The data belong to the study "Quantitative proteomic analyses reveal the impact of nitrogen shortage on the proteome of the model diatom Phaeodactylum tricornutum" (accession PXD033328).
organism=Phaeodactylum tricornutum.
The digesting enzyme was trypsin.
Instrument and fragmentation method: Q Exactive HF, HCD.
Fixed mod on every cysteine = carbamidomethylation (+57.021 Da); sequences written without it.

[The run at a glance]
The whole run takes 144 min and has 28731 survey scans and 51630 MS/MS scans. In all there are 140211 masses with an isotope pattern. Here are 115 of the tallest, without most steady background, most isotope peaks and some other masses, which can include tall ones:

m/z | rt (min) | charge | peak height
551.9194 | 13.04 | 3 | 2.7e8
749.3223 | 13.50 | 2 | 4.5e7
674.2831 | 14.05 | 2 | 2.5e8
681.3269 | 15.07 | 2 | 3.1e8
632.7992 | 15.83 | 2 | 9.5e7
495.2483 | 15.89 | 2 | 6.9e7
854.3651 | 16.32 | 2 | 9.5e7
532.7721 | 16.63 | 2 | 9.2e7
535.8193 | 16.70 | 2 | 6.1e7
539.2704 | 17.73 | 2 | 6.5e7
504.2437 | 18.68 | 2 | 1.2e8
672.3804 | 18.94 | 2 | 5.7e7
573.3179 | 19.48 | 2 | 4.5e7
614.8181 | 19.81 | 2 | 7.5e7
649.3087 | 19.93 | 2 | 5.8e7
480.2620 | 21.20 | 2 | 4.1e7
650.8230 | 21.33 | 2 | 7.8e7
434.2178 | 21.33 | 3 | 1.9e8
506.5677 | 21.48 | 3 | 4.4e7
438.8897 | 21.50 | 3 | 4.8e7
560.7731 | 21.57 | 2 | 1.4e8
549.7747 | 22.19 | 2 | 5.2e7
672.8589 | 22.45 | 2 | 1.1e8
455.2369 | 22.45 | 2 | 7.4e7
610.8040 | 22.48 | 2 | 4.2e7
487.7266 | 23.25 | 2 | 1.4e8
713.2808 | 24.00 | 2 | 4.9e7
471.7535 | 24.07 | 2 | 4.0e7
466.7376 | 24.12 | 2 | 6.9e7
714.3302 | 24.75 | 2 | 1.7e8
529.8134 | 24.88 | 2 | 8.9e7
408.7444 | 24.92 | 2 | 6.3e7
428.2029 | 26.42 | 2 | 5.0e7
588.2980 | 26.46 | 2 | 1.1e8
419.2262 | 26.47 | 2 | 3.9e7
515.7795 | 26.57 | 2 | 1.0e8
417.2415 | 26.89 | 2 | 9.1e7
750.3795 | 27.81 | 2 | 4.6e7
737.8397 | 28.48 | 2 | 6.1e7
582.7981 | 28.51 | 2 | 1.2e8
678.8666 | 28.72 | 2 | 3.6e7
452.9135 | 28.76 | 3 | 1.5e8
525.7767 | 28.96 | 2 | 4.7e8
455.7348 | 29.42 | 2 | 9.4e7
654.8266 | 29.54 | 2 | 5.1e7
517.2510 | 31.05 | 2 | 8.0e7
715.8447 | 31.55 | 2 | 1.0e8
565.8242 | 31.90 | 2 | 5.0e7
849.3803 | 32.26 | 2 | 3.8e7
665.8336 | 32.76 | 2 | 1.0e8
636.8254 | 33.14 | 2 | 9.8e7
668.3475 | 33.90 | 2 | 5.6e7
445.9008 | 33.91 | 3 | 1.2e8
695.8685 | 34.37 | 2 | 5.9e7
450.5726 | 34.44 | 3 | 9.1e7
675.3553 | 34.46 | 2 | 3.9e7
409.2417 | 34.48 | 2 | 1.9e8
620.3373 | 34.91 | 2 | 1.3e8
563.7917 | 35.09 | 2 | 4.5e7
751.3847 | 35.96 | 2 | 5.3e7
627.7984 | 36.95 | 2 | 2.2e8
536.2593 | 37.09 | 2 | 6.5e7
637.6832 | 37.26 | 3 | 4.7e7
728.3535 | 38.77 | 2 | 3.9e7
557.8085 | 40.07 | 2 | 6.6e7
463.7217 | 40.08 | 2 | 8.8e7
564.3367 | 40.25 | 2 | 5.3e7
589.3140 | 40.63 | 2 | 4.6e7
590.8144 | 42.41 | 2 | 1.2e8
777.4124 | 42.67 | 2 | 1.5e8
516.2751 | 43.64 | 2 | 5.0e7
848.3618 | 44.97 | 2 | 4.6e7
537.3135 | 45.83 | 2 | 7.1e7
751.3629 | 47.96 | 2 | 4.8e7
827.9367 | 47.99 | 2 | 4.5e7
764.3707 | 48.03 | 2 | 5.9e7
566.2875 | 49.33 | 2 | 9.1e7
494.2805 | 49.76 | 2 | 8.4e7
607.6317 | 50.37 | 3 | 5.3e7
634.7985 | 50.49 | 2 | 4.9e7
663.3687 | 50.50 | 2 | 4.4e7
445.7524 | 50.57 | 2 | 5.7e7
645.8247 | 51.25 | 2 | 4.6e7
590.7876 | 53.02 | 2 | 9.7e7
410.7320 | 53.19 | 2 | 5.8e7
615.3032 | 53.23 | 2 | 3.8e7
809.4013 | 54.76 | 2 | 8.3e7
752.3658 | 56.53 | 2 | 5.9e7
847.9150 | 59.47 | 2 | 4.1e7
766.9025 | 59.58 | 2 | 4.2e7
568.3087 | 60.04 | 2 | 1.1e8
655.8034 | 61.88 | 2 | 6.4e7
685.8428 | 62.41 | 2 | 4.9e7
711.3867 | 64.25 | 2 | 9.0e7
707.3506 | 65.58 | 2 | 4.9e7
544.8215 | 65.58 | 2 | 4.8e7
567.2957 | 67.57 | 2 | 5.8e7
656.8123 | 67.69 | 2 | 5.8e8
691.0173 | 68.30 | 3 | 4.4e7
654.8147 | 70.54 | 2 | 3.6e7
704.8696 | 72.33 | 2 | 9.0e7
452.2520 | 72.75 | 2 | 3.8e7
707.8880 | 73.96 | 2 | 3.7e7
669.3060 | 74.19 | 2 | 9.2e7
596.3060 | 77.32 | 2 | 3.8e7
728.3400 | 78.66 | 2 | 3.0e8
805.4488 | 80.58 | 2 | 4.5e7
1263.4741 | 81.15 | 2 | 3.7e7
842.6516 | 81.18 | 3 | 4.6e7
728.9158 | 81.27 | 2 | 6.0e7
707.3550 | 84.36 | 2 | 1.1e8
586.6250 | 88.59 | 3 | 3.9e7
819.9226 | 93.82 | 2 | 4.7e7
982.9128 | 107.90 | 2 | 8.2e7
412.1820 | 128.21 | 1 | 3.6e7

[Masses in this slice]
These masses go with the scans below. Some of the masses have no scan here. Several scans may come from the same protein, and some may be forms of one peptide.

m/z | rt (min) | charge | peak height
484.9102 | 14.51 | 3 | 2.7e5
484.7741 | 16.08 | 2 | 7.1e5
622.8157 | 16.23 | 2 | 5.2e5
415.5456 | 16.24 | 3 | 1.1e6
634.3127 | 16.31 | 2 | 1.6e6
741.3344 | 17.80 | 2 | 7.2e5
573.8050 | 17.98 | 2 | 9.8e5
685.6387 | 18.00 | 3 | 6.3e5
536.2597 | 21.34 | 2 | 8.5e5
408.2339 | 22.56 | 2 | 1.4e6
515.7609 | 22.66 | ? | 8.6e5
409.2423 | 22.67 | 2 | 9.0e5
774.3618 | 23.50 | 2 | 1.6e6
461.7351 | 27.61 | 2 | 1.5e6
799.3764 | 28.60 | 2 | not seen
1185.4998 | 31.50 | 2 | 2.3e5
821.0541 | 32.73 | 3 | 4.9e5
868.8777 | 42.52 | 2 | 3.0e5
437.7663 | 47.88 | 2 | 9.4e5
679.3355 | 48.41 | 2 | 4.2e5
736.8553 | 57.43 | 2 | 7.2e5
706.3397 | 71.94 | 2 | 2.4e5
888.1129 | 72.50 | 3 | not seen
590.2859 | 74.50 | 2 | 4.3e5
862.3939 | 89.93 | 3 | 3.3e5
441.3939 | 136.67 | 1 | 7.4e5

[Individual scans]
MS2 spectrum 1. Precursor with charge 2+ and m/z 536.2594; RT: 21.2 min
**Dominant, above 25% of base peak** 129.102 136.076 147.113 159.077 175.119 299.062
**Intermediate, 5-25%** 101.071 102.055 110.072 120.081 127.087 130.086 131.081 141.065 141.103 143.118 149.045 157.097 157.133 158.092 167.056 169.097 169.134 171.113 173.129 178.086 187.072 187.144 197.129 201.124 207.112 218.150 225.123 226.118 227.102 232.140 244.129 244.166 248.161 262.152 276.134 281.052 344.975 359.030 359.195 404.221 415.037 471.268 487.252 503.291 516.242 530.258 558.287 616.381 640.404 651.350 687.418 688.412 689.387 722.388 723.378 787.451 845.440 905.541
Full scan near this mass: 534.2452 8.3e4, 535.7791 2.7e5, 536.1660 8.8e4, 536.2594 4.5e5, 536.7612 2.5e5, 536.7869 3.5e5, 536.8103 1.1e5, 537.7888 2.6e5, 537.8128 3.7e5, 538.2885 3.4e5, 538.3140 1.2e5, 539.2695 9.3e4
Candidate sequences:
- DAYAFQQTK, 99%
Source protein: CSD domain-containing protein (PHATRDRAFT_41601, B7GEN1)
Fragment annotation: 136.076: Y immonium, 129.102: y1-H2O, 159.077: a2, 147.113: y1, 130.086: y1-NH3, 187.072: b2, 120.081: F immonium, 722.388: y6, 101.071: Q immonium, 651.350: y5, 359.195: y3-NH3, 487.252: y4-NH3, 248.161: y2, 244.129: y4-NH3++

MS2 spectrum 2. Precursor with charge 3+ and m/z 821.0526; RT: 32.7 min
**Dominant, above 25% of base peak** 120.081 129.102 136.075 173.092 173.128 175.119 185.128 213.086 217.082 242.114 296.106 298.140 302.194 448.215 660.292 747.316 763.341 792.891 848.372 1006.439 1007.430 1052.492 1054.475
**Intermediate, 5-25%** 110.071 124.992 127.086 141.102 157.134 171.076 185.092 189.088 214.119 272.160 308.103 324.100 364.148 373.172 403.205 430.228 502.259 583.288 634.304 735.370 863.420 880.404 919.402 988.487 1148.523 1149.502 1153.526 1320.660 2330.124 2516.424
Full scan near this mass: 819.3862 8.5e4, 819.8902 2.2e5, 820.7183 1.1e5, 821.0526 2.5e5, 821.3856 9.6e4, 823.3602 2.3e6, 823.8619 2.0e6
Candidate sequences:
- IASSYQDSGDVALVSSPHQDNNR via the M+1 peak, 90%
Source protein: SAP domain-containing protein (PHATRDRAFT_48676, B7G829)
Fragment annotation: 136.075: Y immonium, 175.119: y1, 185.128: b2, 272.160: b3, 1153.526: y10, 403.205: y3, 110.071: H immonium, 880.404: y7, 157.134: a2

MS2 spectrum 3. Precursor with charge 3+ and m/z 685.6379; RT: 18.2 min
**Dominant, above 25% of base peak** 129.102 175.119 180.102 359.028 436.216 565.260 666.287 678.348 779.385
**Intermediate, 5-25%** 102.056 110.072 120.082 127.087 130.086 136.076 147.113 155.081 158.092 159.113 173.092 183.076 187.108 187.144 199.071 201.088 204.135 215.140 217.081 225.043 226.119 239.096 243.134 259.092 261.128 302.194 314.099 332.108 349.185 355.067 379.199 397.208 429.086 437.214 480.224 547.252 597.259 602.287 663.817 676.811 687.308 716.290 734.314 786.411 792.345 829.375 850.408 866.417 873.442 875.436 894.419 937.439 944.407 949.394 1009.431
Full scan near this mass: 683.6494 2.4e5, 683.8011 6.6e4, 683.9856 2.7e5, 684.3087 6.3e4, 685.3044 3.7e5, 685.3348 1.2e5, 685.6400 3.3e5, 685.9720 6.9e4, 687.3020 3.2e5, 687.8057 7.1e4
Candidate sequences:
- VSSSHM[Oxidation]AIDTDDTIESSSR via the M+1 peak, 99%
Source protein: SAP domain-containing protein (PHATRDRAFT_48676, B7G829)
Fragment annotation: 565.260: y5, 436.216: y4, 175.119: y1, 779.385: y7, 678.348: y6, 217.081: internal DT, 187.144: internal TI-CO, 894.419: y8, 110.072: H immonium, 102.056: E immonium, 829.375: b8, 716.290: b7, 1009.431: y9, 547.252: y5-H2O, 199.071: internal DT-H2O, 159.113: a2, 215.140: internal TI, 349.185: y3, 243.134: internal IE, 480.224: b5-H2O, 187.108: b2, 944.407: b9, 314.099: internal DTD-H2O, 332.108: internal DTD, 158.092: y1-NH3

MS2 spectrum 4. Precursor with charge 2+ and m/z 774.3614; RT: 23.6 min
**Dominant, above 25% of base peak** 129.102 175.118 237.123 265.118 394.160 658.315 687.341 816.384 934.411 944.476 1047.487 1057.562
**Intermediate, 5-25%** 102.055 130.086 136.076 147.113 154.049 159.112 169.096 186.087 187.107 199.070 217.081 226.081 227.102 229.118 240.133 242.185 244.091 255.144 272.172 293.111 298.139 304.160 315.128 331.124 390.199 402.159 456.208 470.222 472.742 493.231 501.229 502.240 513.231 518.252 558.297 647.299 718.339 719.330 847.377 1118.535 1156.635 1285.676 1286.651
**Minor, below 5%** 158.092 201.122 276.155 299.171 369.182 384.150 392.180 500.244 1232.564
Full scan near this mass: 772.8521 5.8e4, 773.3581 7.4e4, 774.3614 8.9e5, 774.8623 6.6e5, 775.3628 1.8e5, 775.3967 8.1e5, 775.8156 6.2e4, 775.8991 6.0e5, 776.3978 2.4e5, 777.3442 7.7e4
Candidate sequences:
- VSENALSEAEQNEK, 99%
Source protein: CSD domain-containing protein (PHATRDRAFT_41601, B7GEN1)
Fragment annotation: 934.411: y8, 129.102: y1-H2O, 1047.487: y9, 501.229: b5, 402.159: internal SENA, 718.339: y6, 390.199: y3, 331.124: internal SEN, 647.299: y5, 147.113: y1, 102.055: E immonium, 847.377: y7, 159.112: a2, 518.252: y4, 169.096: b2-H2O, 315.128: internal ENA, 298.139: b3-H2O, 130.086: y1-NH3, 187.107: b2, 1118.535: y10, 500.244: y4-H2O, 299.171: internal NAL, 276.155: y2, 1232.564: y11

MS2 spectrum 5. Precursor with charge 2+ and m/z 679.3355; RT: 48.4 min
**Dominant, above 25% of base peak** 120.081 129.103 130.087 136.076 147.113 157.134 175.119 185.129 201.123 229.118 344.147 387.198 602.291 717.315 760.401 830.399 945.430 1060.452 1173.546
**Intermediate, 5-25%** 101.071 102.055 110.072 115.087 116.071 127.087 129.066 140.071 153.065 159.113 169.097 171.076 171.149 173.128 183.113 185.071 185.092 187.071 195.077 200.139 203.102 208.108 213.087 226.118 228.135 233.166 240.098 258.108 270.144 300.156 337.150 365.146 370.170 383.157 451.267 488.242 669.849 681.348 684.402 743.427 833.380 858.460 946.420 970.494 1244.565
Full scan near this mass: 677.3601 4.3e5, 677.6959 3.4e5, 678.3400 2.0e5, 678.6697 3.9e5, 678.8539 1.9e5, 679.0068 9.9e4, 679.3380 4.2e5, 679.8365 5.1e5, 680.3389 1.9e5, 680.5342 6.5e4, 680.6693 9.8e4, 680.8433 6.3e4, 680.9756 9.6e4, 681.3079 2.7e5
Candidate sequences:
- LALDDLDNTPDR, 99%
Source protein: SAP domain-containing protein (PHATRDRAFT_48676, B7G829)
Fragment annotation: 175.119: y1, 185.129: b2, 157.134: a2, 1060.452: y9, 602.291: y5, 229.118: internal LD, 201.123: internal LD-CO, 830.399: y7, 945.430: y8, 717.315: y6, 387.198: y3, 1173.546: y10, 344.147: internal LDD, 213.087: internal PD, 370.170: y3-NH3, 1244.565: y11, 185.092: internal PD-CO, 488.242: y4, 300.156: internal ALD

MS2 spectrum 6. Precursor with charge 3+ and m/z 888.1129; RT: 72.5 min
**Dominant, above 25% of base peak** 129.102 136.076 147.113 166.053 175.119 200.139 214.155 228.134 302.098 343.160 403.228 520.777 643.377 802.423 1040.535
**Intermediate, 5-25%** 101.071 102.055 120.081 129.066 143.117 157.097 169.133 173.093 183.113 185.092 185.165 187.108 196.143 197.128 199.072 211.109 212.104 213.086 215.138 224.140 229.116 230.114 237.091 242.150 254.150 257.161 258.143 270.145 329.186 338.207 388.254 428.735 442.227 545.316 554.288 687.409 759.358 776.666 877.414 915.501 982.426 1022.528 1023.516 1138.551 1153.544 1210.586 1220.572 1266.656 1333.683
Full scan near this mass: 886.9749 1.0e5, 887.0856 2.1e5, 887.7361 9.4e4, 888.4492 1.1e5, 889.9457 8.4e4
Candidate sequences:
- QLLSEYQSVTDQIDPSPVDDVRR via the M+2 peak, 90%
Source protein: SAP domain-containing protein (PHATRDRAFT_48676, B7G829)
Fragment annotation: 520.777: y9++, 136.076: Y immonium, 175.119: y1, 214.155: a2, 224.140: b2-H2O, 242.150: b2, 428.735: y7++, 1153.544: y20++, 1023.516: y9-NH3, 545.316: y4, 338.207: b3-NH3, 1138.551: y10-NH3, 102.055: E immonium, 101.071: a1

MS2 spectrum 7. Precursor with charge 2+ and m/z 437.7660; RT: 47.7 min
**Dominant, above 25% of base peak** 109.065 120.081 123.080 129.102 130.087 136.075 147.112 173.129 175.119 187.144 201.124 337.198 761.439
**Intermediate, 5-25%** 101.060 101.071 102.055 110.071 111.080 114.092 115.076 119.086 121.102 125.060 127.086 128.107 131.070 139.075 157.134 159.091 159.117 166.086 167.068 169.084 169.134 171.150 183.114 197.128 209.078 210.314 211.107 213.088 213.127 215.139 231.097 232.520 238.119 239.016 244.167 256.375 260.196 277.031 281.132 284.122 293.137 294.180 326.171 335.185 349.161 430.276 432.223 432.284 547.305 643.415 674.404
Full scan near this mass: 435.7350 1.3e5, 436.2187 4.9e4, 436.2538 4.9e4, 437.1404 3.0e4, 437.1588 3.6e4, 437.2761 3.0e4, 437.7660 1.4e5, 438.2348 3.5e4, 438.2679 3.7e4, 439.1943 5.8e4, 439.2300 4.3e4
Candidate sequences:
- LSLETALK, 75%
Source protein: SAP domain-containing protein (PHATRDRAFT_48676, B7G829), if the peptide is right
Fragment annotation: 173.129: a2, 129.102: y1-H2O, 147.112: y1, 201.124: b2, 130.087: y1-NH3, 761.439: y7, 432.284: y4, 102.055: E immonium, 674.404: y6, 260.196: y2, 183.114: b2-H2O

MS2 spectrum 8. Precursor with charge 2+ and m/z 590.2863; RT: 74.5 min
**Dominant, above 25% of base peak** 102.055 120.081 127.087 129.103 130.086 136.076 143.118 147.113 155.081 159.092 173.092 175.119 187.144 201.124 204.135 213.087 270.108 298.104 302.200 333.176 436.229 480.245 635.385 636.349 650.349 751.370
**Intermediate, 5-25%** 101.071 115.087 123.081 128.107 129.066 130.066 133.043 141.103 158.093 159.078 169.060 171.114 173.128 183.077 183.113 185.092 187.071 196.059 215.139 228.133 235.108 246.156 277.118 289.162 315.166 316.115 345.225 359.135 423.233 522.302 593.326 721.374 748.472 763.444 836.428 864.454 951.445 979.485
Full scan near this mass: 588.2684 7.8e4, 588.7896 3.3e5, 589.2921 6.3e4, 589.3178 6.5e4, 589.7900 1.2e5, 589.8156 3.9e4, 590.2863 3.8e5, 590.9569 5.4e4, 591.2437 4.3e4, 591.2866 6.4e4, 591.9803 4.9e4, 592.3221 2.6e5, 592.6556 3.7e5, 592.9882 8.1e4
Candidate sequences:
- EADLDSLFGGR, 99%
Source protein: SAP domain-containing protein (PHATRDRAFT_48676, B7G829)
Fragment annotation: 120.081: F immonium, 175.119: y1, 751.370: y7, 636.349: y6, 298.104: b3-H2O, 436.229: y4, 102.055: a1, 173.092: a2, 183.077: b2-H2O, 289.162: y3, 158.093: y1-NH3, 864.454: y8, 979.485: y9, 316.115: b3

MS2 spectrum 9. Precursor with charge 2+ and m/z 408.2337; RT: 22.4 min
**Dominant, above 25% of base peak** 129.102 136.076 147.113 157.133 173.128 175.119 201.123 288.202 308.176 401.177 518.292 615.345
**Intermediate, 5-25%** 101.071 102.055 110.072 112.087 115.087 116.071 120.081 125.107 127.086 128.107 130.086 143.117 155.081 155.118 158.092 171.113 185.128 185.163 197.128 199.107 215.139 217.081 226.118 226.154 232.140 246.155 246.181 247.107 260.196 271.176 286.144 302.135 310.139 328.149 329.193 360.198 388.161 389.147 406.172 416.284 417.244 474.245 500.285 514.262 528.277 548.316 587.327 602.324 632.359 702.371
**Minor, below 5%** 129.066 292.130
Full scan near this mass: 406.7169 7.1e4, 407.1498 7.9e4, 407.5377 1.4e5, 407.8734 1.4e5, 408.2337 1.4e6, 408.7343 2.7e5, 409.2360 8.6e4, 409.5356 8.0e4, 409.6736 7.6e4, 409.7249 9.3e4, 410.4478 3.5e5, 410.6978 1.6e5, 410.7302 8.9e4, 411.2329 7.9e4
Candidate sequences:
- LSPTELR, 99%
Source protein: SAP domain-containing protein (PHATRDRAFT_48676, B7G829)
Fragment annotation: 518.292: y4, 615.345: y5, 175.119: y1, 288.202: y2, 173.128: a2, 308.176: y5++, 201.123: b2, 158.092: y1-NH3, 417.244: y3, 702.371: y6, 171.113: internal PT-CO, 102.055: E immonium, 199.107: internal PT, 271.176: y2-NH3, 112.087: R-NH3 immonium, 328.149: internal PTE, 310.139: internal PTE-H2O, 500.285: y4-H2O

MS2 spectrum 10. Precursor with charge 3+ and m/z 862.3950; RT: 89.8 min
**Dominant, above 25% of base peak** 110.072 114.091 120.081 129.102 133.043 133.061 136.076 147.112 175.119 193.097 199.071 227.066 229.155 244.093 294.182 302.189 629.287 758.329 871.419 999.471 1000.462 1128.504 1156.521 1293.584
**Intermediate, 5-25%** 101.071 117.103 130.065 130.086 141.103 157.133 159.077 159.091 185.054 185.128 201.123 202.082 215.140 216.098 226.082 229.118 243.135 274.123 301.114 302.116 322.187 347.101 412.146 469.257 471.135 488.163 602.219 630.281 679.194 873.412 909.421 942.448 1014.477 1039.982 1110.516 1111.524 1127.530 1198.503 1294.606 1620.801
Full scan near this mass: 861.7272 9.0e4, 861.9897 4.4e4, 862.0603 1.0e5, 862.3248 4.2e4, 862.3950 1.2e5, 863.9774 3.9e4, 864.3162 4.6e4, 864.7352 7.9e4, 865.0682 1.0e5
Candidate sequences:
- DQEDLFNTDVIHGSTTDWSQFK via the M+2 peak, 90%
Source protein: SAP domain-containing protein (PHATRDRAFT_48676, B7G829)
Fragment annotation: 244.093: b2, 120.081: F immonium, 1156.521: y10, 110.072: H immonium, 129.102: y1-H2O, 147.112: y1, 1293.584: y11, 294.182: y2, 227.066: b2-NH3, 130.086: y1-NH3, 488.163: b4, 471.135: b4-NH3, 159.091: W immonium, 216.098: a2, 101.071: Q immonium, 226.082: b2-H2O, 909.421: y16-H2O++, 1039.982: y18-NH3++

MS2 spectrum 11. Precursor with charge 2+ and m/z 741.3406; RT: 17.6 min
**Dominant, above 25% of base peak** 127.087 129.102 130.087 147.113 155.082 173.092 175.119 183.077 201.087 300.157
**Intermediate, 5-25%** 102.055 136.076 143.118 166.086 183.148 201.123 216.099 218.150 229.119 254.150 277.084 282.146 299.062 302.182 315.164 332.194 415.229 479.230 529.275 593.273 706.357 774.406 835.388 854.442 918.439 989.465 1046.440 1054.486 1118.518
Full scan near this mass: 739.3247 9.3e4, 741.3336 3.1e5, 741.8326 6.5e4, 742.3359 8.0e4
Candidate sequences:
- EAVEAM[Oxidation]ELNM[Oxidation]NAK, 90%
Source protein: SAP domain-containing protein (PHATRDRAFT_48676, B7G829)
Fragment annotation: 201.087: b2, 173.092: a2, 129.102: y1-H2O, 147.113: y1, 130.087: y1-NH3, 183.077: b2-H2O, 300.157: b3, 102.055: a1, 332.194: y3, 201.123: y2-NH3, 229.119: internal VE, 218.150: y2, 529.275: y5-CH4SO, 593.273: y5, 706.357: y6, 918.439: y8-CH4SO, 1118.518: y10-CH4SO, 479.230: y4, 415.229: y4-CH4SO, 277.084: internal M[Oxidation]E, 282.146: b3-H2O, 315.164: y3-NH3

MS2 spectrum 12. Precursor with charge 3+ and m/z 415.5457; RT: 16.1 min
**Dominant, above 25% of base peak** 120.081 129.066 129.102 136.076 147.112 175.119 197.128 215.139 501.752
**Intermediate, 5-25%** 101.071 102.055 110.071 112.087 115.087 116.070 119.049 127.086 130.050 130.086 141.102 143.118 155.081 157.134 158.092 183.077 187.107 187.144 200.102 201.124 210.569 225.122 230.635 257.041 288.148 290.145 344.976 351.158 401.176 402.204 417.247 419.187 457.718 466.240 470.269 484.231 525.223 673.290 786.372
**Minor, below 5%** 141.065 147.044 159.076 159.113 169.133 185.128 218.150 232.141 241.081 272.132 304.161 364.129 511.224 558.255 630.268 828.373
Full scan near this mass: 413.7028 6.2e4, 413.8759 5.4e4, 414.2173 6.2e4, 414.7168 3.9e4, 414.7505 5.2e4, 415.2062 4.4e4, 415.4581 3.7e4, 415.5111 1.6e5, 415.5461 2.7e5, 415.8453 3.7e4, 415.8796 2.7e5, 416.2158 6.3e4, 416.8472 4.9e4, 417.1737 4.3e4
Candidate sequences:
- EIAQLDREDR, 99%
Source protein: SAP domain-containing protein (PHATRDRAFT_48676, B7G829)
Fragment annotation: 175.119: y1, 501.752: y8++, 215.139: a2, 288.148: y4++, 402.204: y6++, 102.055: a1, 290.145: y2, 158.092: y1-NH3, 112.087: R-NH3 immonium, 786.372: y6-NH3, 457.718: y7-NH3++, 101.071: Q immonium, 419.187: y3, 401.176: y3-H2O, 673.290: y5-NH3, 225.122: b2-H2O, 272.132: y2-H2O, 558.255: y4-NH3

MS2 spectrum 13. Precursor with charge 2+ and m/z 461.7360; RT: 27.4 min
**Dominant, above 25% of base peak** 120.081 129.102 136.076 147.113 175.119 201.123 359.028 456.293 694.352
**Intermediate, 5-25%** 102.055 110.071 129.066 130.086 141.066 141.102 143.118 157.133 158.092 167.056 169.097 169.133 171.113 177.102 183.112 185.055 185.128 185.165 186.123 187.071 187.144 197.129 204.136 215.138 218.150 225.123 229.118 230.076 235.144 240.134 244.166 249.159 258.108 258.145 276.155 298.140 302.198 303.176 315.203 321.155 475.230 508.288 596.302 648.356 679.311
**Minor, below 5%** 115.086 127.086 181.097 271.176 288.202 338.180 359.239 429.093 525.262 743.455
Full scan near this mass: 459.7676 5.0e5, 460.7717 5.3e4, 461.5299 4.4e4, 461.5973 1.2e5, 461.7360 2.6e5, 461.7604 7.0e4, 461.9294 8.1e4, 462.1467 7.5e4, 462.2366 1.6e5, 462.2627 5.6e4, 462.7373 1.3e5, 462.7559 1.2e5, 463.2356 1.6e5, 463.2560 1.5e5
Candidate sequences:
- DLGEAVYR, 95%
Source protein: CSD domain-containing protein (PHATRDRAFT_41601, B7GEN1)
Fragment annotation: 201.123: a2, 136.076: Y immonium, 175.119: y1, 694.352: y6, 508.288: y4, 258.145: a3, 158.092: y1-NH3, 321.155: y2-NH3, 258.108: internal GEA, 102.055: E immonium, 229.118: b2, 338.180: y2

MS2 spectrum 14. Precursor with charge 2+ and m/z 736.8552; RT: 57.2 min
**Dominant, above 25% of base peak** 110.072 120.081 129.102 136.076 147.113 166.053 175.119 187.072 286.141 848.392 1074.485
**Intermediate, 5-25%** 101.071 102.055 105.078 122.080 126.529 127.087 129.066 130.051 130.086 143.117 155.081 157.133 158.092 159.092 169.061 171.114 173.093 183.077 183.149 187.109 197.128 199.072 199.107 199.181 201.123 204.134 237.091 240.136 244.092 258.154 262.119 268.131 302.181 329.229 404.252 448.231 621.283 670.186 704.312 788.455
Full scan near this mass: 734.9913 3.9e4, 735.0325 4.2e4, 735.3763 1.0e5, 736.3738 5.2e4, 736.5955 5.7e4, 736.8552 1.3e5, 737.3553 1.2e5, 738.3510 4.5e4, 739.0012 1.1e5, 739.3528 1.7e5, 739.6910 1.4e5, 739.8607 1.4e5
Candidate sequences:
- EGVLPEPSTDWSR, 99%
Source protein: SAP domain-containing protein (PHATRDRAFT_48676, B7G829)
Fragment annotation: 175.119: y1, 1074.485: y9, 187.072: b2, 286.141: b3, 848.392: y7, 448.231: y3, 102.055: a1, 159.092: W immonium, 158.092: y1-NH3, 268.131: b3-H2O, 169.061: b2-H2O

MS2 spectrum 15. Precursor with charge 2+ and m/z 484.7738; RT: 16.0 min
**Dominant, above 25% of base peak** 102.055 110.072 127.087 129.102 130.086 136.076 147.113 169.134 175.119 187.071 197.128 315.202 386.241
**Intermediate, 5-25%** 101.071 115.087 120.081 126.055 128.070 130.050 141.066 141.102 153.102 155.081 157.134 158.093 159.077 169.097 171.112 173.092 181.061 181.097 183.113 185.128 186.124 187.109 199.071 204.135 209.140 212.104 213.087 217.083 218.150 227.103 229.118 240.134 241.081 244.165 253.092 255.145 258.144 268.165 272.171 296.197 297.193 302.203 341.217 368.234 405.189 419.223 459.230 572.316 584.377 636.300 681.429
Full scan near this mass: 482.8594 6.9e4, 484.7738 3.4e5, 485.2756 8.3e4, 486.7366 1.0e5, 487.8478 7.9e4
Candidate sequences:
- ADTPVVAPAK, 98%
Source protein: SAP domain-containing protein (PHATRDRAFT_48676, B7G829)
Fragment annotation: 129.102: y1-H2O, 315.202: y3, 147.113: y1, 130.086: y1-NH3, 386.241: y4, 187.071: b2, 159.077: a2, 296.197: internal PVV, 681.429: y7, 584.377: y6, 218.150: y2, 341.217: y7++, 240.134: internal APA, 297.193: y3-H2O, 268.165: internal VAP

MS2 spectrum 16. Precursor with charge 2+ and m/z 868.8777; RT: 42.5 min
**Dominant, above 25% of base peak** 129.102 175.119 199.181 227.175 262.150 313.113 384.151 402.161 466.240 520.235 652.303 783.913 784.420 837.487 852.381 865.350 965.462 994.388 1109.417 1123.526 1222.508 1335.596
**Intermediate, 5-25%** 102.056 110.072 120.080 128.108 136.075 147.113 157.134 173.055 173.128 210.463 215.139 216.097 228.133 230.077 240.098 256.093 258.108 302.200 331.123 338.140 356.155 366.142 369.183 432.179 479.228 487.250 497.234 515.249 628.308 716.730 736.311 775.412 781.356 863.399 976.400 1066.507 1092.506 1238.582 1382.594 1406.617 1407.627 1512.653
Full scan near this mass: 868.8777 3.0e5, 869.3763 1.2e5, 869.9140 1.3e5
Candidate sequences:
- N[Deamidated]GGTALLDEETDEESR, 98%
Source protein: SAP domain-containing protein (PHATRDRAFT_48676, B7G829)
Fragment annotation: 1109.417: y9, 1222.508: y10, 199.181: internal LL-CO, 384.151: b5-H2O, 175.119: y1, 994.388: y8, 1335.596: y11, 520.235: y4, 402.161: b5, 313.113: b4-H2O, 262.150: y2, 865.350: y7, 227.175: internal LL, 230.077: b3, 1407.627: y12 13C, 736.311: y6, 497.234: b6-H2O, 487.250: a6, 1406.617: y12, 515.249: b6, 173.055: b2, 331.123: b4, 216.097: internal GGT, 102.056: E immonium

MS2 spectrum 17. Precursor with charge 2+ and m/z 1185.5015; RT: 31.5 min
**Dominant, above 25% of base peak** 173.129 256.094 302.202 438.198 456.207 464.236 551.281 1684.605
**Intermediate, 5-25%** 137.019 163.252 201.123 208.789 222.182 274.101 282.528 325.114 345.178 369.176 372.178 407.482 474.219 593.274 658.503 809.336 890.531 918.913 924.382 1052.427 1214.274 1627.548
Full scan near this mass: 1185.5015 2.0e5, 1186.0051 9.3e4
Candidate sequences:
- SIDGTIVGSDDEEQDTDETESK, 90%
Source protein: SAP domain-containing protein (PHATRDRAFT_48676, B7G829)
Fragment annotation: 456.207: b5-H2O, 464.236: y4, 173.129: a2, 256.094: internal DGT-H2O, 1684.605: y15, 809.336: y7, 593.274: y5, 201.123: b2, 924.382: y8, 1052.427: y9, 274.101: internal DGT, 345.178: y3-H2O, 474.219: b5

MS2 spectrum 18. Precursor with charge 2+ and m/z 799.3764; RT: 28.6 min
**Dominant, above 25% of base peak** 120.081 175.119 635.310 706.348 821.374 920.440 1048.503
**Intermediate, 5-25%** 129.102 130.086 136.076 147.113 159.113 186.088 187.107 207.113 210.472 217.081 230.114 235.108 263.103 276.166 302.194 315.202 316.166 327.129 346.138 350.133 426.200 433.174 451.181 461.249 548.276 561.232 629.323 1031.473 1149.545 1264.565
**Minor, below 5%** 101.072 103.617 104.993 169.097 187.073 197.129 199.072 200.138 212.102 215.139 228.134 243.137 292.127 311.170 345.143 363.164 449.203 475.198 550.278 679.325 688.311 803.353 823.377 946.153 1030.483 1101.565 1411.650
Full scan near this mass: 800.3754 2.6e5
Candidate sequences:
- VSFDTQVDASSGQTR, 99%
Source protein: CSD domain-containing protein (PHATRDRAFT_41601, B7GEN1)
Fragment annotation: 821.374: y8, 920.440: y9, 120.081: F immonium, 706.348: y7, 635.310: y6, 175.119: y1, 1048.503: y10, 548.276: y5, 1149.545: y11, 1264.565: y12, 159.113: a2, 187.107: b2, 230.114: internal TQ, 207.113: internal SF-CO, 350.133: internal SFD, 235.108: internal SF, 217.081: internal DT, 1031.473: y10-NH3, 263.103: internal FD, 461.249: y4, 276.166: y2, 186.088: internal GQ, 316.166: b3-H2O, 451.181: internal SFDT, 101.072: Q immonium, 1411.650: y13, 1030.483: y10-H2O, 228.134: internal QV, 169.097: b2-H2O, 449.203: b4, 212.102: internal TQ-H2O, 199.072: internal DT-H2O, 187.073: internal DA, 200.138: internal QV-CO

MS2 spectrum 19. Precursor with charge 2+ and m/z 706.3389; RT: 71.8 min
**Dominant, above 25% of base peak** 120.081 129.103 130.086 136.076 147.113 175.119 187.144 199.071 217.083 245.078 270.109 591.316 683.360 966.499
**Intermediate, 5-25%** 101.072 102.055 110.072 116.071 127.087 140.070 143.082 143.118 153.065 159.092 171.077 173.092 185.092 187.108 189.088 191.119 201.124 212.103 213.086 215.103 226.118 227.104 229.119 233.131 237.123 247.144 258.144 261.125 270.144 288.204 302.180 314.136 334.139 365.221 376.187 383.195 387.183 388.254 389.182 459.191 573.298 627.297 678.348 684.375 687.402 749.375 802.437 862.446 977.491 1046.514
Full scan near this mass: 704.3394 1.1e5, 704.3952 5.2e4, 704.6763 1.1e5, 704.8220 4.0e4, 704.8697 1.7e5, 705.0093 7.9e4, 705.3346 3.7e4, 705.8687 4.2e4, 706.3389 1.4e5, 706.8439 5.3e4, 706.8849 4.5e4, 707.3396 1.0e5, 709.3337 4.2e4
Candidate sequences:
- DTAFDLASPEFAK, 95%
Source protein: PPM-type phosphatase domain-containing protein (PHATRDRAFT_31973, B7FPV2)
Fragment annotation: 120.081: F immonium, 199.071: b2-H2O, 129.103: y1-H2O, 147.113: y1, 270.109: b3-H2O, 591.316: y5, 130.086: y1-NH3, 217.083: b2, 201.124: y2-NH3, 678.348: y6, 189.088: a2, 334.139: internal AFD, 376.187: internal FDL, 365.221: y3, 749.375: y7, 314.136: internal SPE, 573.298: y5-H2O, 102.055: E immonium, 977.491: y9

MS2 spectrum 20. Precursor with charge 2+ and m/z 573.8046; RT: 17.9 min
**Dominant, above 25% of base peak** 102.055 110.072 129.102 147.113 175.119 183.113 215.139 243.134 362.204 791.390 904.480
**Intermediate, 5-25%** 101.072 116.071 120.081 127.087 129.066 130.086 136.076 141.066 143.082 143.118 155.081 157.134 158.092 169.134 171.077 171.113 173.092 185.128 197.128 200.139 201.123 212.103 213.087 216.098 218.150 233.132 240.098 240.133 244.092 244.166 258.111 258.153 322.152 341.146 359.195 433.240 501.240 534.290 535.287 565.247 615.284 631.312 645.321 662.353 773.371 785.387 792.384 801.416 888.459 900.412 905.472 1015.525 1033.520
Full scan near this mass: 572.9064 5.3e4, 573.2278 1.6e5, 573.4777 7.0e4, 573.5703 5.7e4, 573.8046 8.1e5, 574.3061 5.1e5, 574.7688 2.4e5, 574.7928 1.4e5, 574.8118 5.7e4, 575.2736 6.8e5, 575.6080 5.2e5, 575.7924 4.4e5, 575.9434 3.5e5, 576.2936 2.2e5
Candidate sequences:
- IELEQTASQK, 99%
Source protein: SAP domain-containing protein (PHATRDRAFT_48676, B7G829)
Fragment annotation: 215.139: a2, 243.134: b2, 129.102: y1-H2O, 147.113: y1, 362.204: y3, 904.480: y8, 102.055: E immonium, 791.390: y7, 130.086: y1-NH3, 534.290: y5, 645.321: y6-NH3, 433.240: y4, 662.353: y6, 101.072: Q immonium, 1033.520: y9, 773.371: y7-H2O

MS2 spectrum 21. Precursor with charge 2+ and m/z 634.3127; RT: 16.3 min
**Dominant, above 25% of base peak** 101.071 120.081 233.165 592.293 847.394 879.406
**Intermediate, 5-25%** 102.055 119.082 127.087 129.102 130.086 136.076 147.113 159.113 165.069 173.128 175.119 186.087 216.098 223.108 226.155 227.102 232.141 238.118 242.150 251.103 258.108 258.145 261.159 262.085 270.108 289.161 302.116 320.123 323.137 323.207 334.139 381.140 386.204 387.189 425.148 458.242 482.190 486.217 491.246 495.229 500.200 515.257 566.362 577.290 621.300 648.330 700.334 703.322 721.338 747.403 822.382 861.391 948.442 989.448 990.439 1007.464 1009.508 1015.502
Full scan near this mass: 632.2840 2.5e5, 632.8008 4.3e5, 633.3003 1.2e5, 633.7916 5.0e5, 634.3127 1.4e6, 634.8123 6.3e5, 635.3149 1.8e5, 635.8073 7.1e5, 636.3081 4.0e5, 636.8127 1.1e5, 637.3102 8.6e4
Candidate sequences:
- FLQGTETSQEK, 99%
Source protein: LOV domain-containing protein (PTTT1_LOCUS22853, A0A8J9TCP7)
Fragment annotation: 120.081: F immonium, 233.165: a2, 879.406: y8, 101.071: Q immonium, 592.293: y5, 990.439: y9-NH3, 491.246: y4, 129.102: y1-H2O, 261.159: b2, 147.113: y1, 495.229: y9-H2O++, 721.338: y6, 1007.464: y9, 130.086: y1-NH3, 822.382: y7, 258.145: y2-H2O, 387.189: y3-NH3, 861.391: y8-H2O, 216.098: internal SQ, 989.448: y9-H2O, 386.204: y3-H2O, 242.150: internal LQ, 703.322: y6-H2O, 102.055: E immonium, 186.087: internal QG, 258.108: internal QE
Likely co-fragmented peptide: SYSVQANPEGGR [z=2] - 175.119: y1, 232.141: y2, 251.103: b2, 289.161: y3, 515.257: y5, 700.334: y7, 847.394: b8

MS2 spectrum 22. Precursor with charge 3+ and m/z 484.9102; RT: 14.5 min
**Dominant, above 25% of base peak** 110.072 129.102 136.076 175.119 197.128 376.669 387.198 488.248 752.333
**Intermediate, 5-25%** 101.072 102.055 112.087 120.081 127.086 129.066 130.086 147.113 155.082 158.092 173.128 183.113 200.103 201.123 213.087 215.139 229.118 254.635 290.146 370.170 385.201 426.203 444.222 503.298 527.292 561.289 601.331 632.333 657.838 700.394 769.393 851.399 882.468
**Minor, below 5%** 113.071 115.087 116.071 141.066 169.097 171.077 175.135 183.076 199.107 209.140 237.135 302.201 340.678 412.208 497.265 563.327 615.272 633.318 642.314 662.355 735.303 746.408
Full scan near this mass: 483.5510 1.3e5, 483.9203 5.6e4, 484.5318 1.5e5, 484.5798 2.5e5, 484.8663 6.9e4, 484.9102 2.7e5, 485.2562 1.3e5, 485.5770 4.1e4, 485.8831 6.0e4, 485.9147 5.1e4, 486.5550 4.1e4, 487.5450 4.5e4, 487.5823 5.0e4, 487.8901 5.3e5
Candidate sequences:
- HVRDEDVITPDR via the M+1 peak, 90%
Source protein: CSD domain-containing protein (PHATRDRAFT_41601, B7GEN1)
Fragment annotation: 175.119: y1, 376.669: b6++, 110.072: H immonium, 752.333: b6, 387.198: y3, 488.248: y4, 197.128: internal IT-H2O, 102.055: E immonium, 601.331: y5, 215.139: internal IT, 851.399: b7, 290.146: y2, 426.203: b7++, 112.087: R-NH3 immonium, 657.838: y11++, 700.394: y6, 158.092: y1-NH3, 254.635: b4++, 370.170: y3-NH3, 213.087: internal PD, 209.140: a2, 199.107: internal TP, 237.135: b2, 735.303: b6-NH3

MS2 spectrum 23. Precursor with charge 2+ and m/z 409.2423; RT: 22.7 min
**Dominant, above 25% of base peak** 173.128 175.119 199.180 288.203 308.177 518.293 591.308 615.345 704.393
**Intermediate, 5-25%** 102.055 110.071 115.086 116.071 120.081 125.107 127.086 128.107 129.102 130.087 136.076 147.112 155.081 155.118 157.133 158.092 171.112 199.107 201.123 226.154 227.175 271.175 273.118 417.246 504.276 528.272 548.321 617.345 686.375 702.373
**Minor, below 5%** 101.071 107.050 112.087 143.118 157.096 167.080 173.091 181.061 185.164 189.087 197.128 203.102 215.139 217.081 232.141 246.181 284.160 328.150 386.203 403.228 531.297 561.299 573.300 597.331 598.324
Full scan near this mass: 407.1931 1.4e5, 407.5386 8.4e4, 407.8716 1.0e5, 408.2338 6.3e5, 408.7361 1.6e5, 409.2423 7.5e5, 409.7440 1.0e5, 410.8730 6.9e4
Candidate sequences:
- LSPTELR via the M+2 peak, 90%
Source protein: SAP domain-containing protein (PHATRDRAFT_48676, B7G829)
Fragment annotation: 175.119: y1, 518.293: y4, 615.345: y5, 288.203: y2, 173.128: a2, 308.177: y5++, 417.246: y3, 201.123: b2, 158.092: y1-NH3, 171.112: internal PT-CO, 271.175: y2-NH3, 702.373: y6, 199.107: internal PT, 102.055: E immonium, 112.087: R-NH3 immonium, 598.324: y5-NH3, 328.150: internal PTE, 597.331: y5-H2O

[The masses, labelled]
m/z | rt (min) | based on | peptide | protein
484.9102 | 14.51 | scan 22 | HVRDEDVITPDR via the M+1 peak | CSD domain-containing protein (B7GEN1)
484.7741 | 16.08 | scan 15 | ADTPVVAPAK | SAP domain-containing protein (B7G829)
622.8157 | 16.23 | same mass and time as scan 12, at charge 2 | EIAQLDREDR | SAP domain-containing protein (B7G829)
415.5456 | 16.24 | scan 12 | EIAQLDREDR | SAP domain-containing protein (B7G829)
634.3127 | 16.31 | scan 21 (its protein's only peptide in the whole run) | FLQGTETSQEK | LOV domain-containing protein (A0A8J9TCP7) (rests on one peptide)
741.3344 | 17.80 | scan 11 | EAVEAM[Oxidation]ELNM[Oxidation]NAK | SAP domain-containing protein (B7G829)
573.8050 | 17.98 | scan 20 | IELEQTASQK | SAP domain-containing protein (B7G829)
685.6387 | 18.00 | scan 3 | VSSSHM[Oxidation]AIDTDDTIESSSR via the M+1 peak | SAP domain-containing protein (B7G829)
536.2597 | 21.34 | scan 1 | DAYAFQQTK | CSD domain-containing protein (B7GEN1)
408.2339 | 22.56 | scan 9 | LSPTELR | SAP domain-containing protein (B7G829)
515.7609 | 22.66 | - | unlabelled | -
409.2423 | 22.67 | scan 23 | LSPTELR via the M+2 peak | SAP domain-containing protein (B7G829)
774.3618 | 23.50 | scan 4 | VSENALSEAEQNEK | CSD domain-containing protein (B7GEN1)
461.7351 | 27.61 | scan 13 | DLGEAVYR | CSD domain-containing protein (B7GEN1)
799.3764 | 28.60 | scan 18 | VSFDTQVDASSGQTR | CSD domain-containing protein (B7GEN1)
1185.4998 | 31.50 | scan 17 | SIDGTIVGSDDEEQDTDETESK | SAP domain-containing protein (B7G829)
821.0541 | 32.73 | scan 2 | IASSYQDSGDVALVSSPHQDNNR via the M+1 peak | SAP domain-containing protein (B7G829)
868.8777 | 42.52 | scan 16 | N[Deamidated]GGTALLDEETDEESR | SAP domain-containing protein (B7G829)
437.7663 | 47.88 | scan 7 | LSLETALK (uncertain) | SAP domain-containing protein (B7G829), if the peptide is right
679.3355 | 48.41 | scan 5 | LALDDLDNTPDR | SAP domain-containing protein (B7G829)
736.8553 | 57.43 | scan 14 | EGVLPEPSTDWSR | SAP domain-containing protein (B7G829)
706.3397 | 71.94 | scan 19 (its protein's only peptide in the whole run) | DTAFDLASPEFAK | PPM-type phosphatase domain-containing protein (B7FPV2) (rests on one peptide)
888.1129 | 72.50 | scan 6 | QLLSEYQSVTDQIDPSPVDDVRR via the M+2 peak | SAP domain-containing protein (B7G829)
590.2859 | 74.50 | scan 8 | EADLDSLFGGR | SAP domain-containing protein (B7G829)
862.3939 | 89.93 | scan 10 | DQEDLFNTDVIHGSTTDWSQFK via the M+2 peak | SAP domain-containing protein (B7G829)
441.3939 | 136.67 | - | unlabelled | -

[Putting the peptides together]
- Scans 1, 4, 13, 18 and 22: 5 peptides of CSD domain-containing protein (PHATRDRAFT_41601, B7GEN1). These scans cover residues 86-100, 130-137, 143-156, 159-167 and 200-211 of its 297 residues.
- Scans 2, 3, 5, 6, 8, 9, 10, 11, 12, 14, 15, 16, 17, 20 and 23: 14 peptides of SAP domain-containing protein (PHATRDRAFT_48676, B7G829). These scans cover residues 92-107, 152-163, 341-350, 365-374, 558-579, 606-618, 809-830, 896-906, 1032-1051, 1082-1091, 4544-4566, 4608-4626 and 4744-4766 of its 4825 residues. Scan 7 may belong here too.